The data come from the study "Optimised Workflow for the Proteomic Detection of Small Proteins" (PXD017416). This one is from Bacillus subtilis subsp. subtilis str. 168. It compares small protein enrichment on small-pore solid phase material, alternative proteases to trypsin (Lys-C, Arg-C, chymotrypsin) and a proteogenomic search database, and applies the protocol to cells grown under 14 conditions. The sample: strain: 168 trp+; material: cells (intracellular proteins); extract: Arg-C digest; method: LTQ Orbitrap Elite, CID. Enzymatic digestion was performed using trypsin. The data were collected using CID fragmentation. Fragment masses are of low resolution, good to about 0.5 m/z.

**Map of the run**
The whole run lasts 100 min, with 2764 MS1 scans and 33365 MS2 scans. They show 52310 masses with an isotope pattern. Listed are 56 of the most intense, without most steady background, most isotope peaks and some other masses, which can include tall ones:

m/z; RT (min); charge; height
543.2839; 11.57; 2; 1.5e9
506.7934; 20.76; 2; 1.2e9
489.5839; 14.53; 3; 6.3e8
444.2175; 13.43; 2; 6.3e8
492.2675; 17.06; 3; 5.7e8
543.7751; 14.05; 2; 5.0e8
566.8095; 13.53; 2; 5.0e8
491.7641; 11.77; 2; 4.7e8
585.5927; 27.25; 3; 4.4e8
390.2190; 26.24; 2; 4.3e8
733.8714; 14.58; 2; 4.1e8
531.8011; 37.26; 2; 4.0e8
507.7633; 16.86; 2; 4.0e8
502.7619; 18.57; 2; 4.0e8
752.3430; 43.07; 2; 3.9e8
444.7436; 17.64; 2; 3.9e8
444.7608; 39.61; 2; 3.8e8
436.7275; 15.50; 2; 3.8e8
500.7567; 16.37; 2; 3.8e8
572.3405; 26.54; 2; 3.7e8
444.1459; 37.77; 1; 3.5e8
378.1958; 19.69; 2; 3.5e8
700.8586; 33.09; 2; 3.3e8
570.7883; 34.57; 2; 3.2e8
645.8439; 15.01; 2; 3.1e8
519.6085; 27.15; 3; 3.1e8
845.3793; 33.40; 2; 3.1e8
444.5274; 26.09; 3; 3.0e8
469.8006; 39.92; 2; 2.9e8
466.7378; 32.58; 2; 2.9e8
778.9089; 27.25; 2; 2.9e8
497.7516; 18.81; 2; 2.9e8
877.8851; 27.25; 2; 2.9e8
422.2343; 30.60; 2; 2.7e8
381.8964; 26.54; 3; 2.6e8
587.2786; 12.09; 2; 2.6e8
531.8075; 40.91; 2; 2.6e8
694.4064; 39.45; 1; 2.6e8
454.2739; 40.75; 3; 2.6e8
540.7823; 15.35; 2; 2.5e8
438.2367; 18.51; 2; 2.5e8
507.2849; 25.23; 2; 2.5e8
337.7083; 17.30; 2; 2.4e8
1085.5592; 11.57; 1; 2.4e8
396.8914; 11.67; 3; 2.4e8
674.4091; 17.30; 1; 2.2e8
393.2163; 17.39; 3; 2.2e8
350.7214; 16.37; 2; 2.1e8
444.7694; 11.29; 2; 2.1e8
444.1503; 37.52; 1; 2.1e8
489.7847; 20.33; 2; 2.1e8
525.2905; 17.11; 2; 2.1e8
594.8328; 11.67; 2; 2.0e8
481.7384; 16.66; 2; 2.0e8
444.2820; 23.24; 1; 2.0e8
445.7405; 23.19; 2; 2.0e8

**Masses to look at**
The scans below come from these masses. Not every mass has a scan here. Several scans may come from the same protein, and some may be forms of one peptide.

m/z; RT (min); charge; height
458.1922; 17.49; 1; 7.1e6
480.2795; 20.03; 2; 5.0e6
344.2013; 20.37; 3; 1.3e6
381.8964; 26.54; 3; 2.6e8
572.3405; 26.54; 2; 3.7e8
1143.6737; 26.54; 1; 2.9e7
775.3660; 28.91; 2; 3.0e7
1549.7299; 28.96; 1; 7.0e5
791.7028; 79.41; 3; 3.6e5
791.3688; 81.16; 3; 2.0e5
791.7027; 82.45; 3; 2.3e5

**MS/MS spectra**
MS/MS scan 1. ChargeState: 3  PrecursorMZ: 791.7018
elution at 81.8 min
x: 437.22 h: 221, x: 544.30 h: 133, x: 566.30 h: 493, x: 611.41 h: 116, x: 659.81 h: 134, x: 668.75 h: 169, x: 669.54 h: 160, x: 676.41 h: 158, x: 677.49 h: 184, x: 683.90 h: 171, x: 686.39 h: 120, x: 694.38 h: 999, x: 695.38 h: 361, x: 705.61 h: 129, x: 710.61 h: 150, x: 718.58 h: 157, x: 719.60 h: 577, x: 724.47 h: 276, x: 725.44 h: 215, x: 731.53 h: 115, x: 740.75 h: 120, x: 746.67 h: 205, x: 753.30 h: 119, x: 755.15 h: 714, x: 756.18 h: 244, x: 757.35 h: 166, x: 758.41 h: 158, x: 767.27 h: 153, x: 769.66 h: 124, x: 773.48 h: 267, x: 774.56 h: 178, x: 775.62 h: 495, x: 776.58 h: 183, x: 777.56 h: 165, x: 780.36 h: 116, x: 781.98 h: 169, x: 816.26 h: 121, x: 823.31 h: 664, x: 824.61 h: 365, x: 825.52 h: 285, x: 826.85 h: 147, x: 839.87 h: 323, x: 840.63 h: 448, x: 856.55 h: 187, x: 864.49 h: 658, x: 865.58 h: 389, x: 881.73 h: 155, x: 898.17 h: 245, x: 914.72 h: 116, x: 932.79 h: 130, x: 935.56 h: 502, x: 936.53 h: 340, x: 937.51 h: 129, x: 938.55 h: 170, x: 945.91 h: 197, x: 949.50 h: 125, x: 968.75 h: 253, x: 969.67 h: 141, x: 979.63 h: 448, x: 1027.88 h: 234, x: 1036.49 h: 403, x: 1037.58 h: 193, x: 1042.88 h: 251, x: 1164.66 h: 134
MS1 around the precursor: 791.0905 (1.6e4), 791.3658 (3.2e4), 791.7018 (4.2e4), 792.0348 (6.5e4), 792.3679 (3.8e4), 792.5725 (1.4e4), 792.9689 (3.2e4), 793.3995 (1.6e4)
Ions assigned: 437.22 (y3); 566.30 (y4); 694.38 (y5); 864.49 (y7); 935.56 (y8); 718.58 (y13++); 775.62 (y14++); 881.73 (y16++); 724.47 (b6); 823.31 (b7); 1036.49 (b9); 1164.66 (b10); 683.90 (b12++); 719.60 (b13++); 755.15 (b14++); 839.87 (b16++); 968.75 (b18++); 695.38 (y5 isotope); 865.58 (y7 isotope); 936.53 (y8 isotope); 1037.58 (b9 isotope)
Putative peptide: DGFYQIVNVQSDAAAVQEFDR picked at isotope +1
How sure: 30%
Other candidates: DGFYQIVNVQ(+0.98)SDAAAVQEFDR (20%); DGFYQIVN(+0.98)VQSDAAAVQEFDR (15%); DGFYQIVNVQSDAAAVQ(+0.98)EFDR (10%); another sequence or form (25%)

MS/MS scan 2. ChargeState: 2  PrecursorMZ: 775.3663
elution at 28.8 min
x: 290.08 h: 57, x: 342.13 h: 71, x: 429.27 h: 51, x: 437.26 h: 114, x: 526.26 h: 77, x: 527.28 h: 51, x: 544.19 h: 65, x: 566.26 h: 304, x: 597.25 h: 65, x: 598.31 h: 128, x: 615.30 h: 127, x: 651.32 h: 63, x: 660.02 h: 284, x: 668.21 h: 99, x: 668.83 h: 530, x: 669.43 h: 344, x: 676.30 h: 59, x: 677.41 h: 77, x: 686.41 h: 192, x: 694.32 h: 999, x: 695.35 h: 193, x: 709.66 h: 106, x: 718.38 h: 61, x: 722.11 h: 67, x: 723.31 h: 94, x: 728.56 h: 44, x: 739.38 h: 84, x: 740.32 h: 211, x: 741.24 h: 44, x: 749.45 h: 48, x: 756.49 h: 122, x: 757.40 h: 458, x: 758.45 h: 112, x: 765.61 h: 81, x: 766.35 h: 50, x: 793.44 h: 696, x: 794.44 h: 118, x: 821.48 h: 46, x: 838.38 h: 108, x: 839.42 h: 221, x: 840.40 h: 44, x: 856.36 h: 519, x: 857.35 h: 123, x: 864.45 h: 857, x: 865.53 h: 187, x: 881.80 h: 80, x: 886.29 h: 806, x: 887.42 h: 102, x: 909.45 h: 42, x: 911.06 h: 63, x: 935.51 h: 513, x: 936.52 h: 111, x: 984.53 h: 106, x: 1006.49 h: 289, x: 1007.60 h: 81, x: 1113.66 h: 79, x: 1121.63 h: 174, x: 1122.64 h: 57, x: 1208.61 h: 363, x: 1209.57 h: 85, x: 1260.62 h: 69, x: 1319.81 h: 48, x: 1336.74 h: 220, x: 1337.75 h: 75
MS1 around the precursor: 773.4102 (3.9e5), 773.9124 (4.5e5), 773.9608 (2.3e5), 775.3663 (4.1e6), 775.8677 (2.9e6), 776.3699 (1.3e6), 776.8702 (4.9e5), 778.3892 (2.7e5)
Ions assigned: 290.08 (y2); 437.26 (y3); 566.26 (y4); 694.32 (y5); 793.44 (y6); 864.45 (y7); 935.51 (y8); 1006.49 (y9); 1121.63 (y10); 1208.61 (y11); 1336.74 (y12); 668.83 (y12++); 718.38 (y13++); 342.13 (b3); 429.27 (b4); 544.19 (b5); 615.30 (b6); 686.41 (b7); 757.40 (b8); 856.36 (b9); 984.53 (b10); 1113.66 (b11); 1260.62 (b12); 676.30 (y5-H2O); 677.41 (y5-NH3); 660.02 (y12-H2O++); 526.26 (b5-H2O); 597.25 (b6-H2O); 598.31 (b6-NH3); 739.38 (b8-H2O); 740.32 (b8-NH3); 838.38 (b9-H2O); 839.42 (b9-NH3); 766.35 (p-H2O++); 695.35 (y5 isotope); 741.24 (b8-NH3 isotope); 758.45 (b8 isotope); 794.44 (y6 isotope); 840.40 (b9-NH3 isotope); 857.35 (b9 isotope); 865.53 (y7 isotope); 936.52 (y8 isotope); 1007.60 (y9 isotope); 1122.64 (y10 isotope); 1209.57 (y11 isotope); 1337.75 (y12 isotope)
Putative peptide: NVQSDAAAVQEFDR
How sure: 99%

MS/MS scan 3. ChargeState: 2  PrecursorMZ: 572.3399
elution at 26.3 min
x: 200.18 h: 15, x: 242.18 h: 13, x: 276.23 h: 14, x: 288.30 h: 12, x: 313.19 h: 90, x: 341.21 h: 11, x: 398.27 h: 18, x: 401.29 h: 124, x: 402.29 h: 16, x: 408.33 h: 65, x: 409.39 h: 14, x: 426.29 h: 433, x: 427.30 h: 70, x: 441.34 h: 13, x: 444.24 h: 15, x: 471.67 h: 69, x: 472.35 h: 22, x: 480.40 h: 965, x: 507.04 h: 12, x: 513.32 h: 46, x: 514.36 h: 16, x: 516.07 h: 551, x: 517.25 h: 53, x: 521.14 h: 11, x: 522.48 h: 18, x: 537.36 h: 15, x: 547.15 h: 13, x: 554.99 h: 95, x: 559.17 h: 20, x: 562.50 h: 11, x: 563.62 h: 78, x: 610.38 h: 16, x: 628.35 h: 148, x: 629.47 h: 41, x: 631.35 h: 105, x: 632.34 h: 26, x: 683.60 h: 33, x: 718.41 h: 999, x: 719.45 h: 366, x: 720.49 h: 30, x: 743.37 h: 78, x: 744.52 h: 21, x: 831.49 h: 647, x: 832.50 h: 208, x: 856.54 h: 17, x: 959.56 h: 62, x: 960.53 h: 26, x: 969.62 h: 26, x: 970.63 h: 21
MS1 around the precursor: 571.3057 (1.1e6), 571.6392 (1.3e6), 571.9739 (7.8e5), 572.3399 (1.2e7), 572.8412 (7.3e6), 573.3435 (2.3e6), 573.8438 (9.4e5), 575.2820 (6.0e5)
Ions assigned: 401.29 (y3); 631.35 (y5); 718.41 (y6); 831.49 (y7); 959.56 (y8); 480.40 (y8++); 516.07 (y9++); 313.19 (b3); 426.29 (b4); 513.32 (b5); 628.35 (b6); 743.37 (b7); 969.62 (b9); 408.33 (b4-H2O); 402.29 (y3 isotope); 427.30 (b4 isotope); 514.36 (b5 isotope); 629.47 (b6 isotope); 632.34 (y5 isotope); 719.45 (y6 isotope); 744.52 (b7 isotope); 832.50 (y7 isotope); 960.53 (y8 isotope)
Putative peptide: LAKISDDIIR
How sure: 99%

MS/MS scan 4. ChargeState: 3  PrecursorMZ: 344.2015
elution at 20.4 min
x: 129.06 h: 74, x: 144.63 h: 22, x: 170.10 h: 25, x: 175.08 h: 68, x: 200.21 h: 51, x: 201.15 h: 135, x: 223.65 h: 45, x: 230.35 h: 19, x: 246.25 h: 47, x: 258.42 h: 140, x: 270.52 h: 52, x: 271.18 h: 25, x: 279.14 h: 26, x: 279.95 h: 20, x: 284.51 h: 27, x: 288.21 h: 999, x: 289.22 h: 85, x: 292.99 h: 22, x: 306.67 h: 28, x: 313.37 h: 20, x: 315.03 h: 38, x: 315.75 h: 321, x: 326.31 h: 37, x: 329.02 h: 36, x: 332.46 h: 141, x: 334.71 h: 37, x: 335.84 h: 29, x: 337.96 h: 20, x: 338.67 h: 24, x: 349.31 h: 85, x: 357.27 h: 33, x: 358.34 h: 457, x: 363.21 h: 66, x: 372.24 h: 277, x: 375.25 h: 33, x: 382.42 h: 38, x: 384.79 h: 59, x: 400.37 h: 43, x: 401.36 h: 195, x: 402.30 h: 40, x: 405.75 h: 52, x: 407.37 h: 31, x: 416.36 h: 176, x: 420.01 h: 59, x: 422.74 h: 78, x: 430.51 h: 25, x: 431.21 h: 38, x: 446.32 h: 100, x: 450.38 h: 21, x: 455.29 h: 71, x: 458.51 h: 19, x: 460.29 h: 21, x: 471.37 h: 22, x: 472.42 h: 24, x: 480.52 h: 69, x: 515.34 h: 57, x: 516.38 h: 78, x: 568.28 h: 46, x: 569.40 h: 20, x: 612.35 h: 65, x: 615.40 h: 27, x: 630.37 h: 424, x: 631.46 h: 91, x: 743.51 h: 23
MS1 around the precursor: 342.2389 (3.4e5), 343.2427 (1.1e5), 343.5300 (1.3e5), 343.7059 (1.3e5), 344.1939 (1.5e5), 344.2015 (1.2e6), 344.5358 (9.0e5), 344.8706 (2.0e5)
Compared with scan 3, this peptide measures about 113.08 Da lighter. Recurring here: scan 3's y3. Moved by the same mass: scan 3's b3 to 200.21 (b2 here), b4 to 313.37 (b3 here), b5 to 400.37 (b4 here), b6 to 515.34 (b5 here), b7 to 630.37 (b6 here).
Ions assigned: 175.08 (y1); 288.21 (y2); 401.36 (y3); 516.38 (y4); 416.36 (y7++); 200.21 (b2); 313.37 (b3); 400.37 (b4); 515.34 (b5); 258.42 (b5++); 630.37 (b6); 315.75 (b6++); 743.51 (b7); 372.24 (b7++); 271.18 (y2-NH3); 402.30 (y3 isotope)
Putative peptide: AKISDDIIR
How sure: 99%

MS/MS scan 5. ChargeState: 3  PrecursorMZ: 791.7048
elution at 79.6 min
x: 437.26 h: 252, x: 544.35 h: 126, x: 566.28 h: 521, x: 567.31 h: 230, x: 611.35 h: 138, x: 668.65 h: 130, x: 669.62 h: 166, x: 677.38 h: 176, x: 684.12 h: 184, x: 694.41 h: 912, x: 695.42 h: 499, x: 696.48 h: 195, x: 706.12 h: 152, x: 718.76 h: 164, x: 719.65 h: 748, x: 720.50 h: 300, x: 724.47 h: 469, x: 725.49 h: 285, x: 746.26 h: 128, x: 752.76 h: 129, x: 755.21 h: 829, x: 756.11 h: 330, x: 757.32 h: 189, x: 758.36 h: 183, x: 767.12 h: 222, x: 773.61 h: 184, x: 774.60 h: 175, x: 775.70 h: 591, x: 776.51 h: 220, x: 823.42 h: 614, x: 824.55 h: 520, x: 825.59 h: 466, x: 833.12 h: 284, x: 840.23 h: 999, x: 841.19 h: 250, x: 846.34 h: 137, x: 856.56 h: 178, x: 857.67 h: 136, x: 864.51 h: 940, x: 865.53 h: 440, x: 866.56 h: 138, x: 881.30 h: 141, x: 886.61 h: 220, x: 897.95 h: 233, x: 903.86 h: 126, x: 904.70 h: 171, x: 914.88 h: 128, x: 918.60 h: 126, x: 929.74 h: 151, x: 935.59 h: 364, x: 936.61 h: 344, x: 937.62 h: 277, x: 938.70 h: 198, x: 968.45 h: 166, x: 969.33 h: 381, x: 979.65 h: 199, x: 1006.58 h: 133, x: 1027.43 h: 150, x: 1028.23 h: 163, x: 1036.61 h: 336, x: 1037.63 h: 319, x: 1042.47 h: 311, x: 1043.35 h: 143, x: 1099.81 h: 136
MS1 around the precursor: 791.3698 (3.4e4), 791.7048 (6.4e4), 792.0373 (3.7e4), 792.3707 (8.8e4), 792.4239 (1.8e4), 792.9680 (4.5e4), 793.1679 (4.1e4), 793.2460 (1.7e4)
Compared with scan 2, this peptide measures about 823.37 Da heavier. Shared peaks include scan 2's y3, y4, y5, y7, y8 and y9.
Ions assigned: 437.26 (y3); 566.28 (y4); 694.41 (y5); 864.51 (y7); 935.59 (y8); 1006.58 (y9); 669.62 (y12++); 611.35 (b5); 724.47 (b6); 823.42 (b7); 1036.61 (b9); 904.70 (b17++); 969.33 (b18++); 1042.47 (b19++); 677.38 (y5-NH3); 567.31 (y4 isotope); 695.42 (y5 isotope); 725.49 (b6 isotope); 865.53 (y7 isotope)
Putative peptide: DGFYQIVNVQ(+0.98)SDAAAVQEFDR
How sure: 65%
Other candidates: DGFYQIVN(+0.98)VQSDAAAVQEFDR (20%); DGFYQIVNVQSDAAAVQEFDR picked at isotope +1 (5%)

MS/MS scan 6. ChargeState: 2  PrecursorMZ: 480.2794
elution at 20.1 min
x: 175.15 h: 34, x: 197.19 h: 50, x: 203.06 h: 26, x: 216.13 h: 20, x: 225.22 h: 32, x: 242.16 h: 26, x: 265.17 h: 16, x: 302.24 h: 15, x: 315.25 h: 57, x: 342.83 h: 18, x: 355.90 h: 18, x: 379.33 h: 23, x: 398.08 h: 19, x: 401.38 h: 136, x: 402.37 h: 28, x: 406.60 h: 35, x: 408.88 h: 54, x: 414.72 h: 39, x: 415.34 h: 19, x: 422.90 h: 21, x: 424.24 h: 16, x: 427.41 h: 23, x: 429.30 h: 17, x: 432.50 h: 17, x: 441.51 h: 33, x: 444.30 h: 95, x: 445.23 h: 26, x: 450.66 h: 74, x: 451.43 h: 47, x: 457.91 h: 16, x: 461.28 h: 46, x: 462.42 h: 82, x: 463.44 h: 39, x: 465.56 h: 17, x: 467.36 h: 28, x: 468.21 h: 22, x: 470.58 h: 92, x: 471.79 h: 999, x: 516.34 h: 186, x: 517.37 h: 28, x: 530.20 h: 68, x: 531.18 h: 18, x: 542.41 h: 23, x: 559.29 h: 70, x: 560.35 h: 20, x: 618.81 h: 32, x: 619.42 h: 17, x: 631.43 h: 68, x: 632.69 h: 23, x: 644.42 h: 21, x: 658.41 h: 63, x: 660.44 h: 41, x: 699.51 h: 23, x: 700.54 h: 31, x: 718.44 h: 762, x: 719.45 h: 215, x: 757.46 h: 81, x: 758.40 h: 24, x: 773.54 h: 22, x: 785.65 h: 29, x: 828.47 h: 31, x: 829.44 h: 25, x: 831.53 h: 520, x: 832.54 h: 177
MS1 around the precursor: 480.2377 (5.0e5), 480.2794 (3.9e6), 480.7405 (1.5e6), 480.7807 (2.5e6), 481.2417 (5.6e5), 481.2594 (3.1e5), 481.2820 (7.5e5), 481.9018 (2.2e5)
Against scan 4, this peptide measures about 71.04 Da lighter. Shared peaks include scan 4's y1, y3 and y4. Shifted by that mass: that scan's b3 to 242.16 (b2 here), b5 to 444.30 (b4 here), b6 to 559.29 (b5 here).
Ions assigned: 175.15 (y1); 401.38 (y3); 516.34 (y4); 631.43 (y5); 718.44 (y6); 831.53 (y7); 242.16 (b2); 444.30 (b4); 559.29 (b5); 225.22 (b2-NH3); 644.42 (a6); 757.46 (a7); 402.37 (y3 isotope); 445.23 (b4 isotope); 517.37 (y4 isotope); 560.35 (b5 isotope); 719.45 (y6 isotope); 832.54 (y7 isotope)
Putative peptide: KISDDIIR
How sure: 99%

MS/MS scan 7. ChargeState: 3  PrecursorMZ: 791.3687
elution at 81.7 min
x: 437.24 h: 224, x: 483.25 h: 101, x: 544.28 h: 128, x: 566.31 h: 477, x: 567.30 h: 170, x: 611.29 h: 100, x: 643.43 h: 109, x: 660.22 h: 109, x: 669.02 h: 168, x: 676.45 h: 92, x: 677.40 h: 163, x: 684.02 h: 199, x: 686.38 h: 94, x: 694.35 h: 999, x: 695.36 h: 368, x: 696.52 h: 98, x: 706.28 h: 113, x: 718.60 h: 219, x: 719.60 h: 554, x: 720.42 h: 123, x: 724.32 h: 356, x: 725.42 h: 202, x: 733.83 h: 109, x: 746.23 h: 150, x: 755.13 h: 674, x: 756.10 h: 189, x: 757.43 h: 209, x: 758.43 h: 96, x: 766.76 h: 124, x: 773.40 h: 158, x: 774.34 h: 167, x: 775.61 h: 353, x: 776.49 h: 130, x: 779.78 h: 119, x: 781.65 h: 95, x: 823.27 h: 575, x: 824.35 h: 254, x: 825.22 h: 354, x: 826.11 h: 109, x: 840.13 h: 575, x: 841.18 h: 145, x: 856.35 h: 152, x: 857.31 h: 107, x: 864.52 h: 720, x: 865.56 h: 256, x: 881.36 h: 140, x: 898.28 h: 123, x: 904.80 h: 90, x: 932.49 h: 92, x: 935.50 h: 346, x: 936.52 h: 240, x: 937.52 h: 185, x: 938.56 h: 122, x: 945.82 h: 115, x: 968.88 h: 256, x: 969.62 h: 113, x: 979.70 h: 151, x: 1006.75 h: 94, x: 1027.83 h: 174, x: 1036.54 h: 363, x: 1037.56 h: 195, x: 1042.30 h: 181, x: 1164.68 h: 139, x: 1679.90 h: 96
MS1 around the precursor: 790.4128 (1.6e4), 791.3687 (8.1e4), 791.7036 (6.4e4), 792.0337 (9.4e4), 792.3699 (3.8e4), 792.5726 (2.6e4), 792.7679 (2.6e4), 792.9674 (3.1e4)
Compared with scan 2, this peptide measures about 822.37 Da heavier. Recurring here: scan 2's y3, y4, y5, y7, y8, y12++ and y13++. Shifted by that mass: scan 2's b3 to 1164.68 (b10 here).
Ions assigned: 437.24 (y3); 566.31 (y4); 694.35 (y5); 864.52 (y7); 935.50 (y8); 669.02 (y12++); 718.60 (y13++); 775.61 (y14++); 825.22 (y15++); 881.36 (y16++); 945.82 (y17++); 483.25 (b4); 611.29 (b5); 724.32 (b6); 1036.54 (b9); 1164.68 (b10); 684.02 (b12++); 719.60 (b13++); 755.13 (b14++); 840.13 (b16++); 1042.30 (b19++); 706.28 (b6-H2O); 567.30 (y4 isotope); 695.36 (y5 isotope); 725.42 (b6 isotope); 865.56 (y7 isotope); 936.52 (y8 isotope); 1037.56 (b9 isotope)
Putative peptide: DGFYQIVNVQSDAAAVQEFDR
How sure: 99%

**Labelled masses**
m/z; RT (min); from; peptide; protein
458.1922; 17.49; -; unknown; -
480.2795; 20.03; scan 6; KISDDIIR; rpsF
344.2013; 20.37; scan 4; AKISDDIIR; rpsF
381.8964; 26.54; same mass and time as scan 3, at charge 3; LAKISDDIIR; rpsF
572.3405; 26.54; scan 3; LAKISDDIIR; rpsF
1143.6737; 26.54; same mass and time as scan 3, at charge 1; LAKISDDIIR; rpsF
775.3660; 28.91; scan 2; NVQSDAAAVQEFDR; rpsF
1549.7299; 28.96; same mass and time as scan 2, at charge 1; NVQSDAAAVQEFDR; rpsF
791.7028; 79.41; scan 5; DGFYQIVNVQ(+0.98)SDAAAVQEFDR (modification uncertain); rpsF
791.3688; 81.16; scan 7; DGFYQIVNVQSDAAAVQEFDR; rpsF
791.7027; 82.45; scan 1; DGFYQIVNVQSDAAAVQEFDR picked at isotope +1 (only a guess); rpsF, if the peptide is right

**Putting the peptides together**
- Scans 2, 3, 4, 5, 6 and 7: 5 peptides of Small ribosomal subunit protein bS6 (rpsF, P21468). These scans cover residues 57-87 of its 95 residues. Scan 1 may belong here too.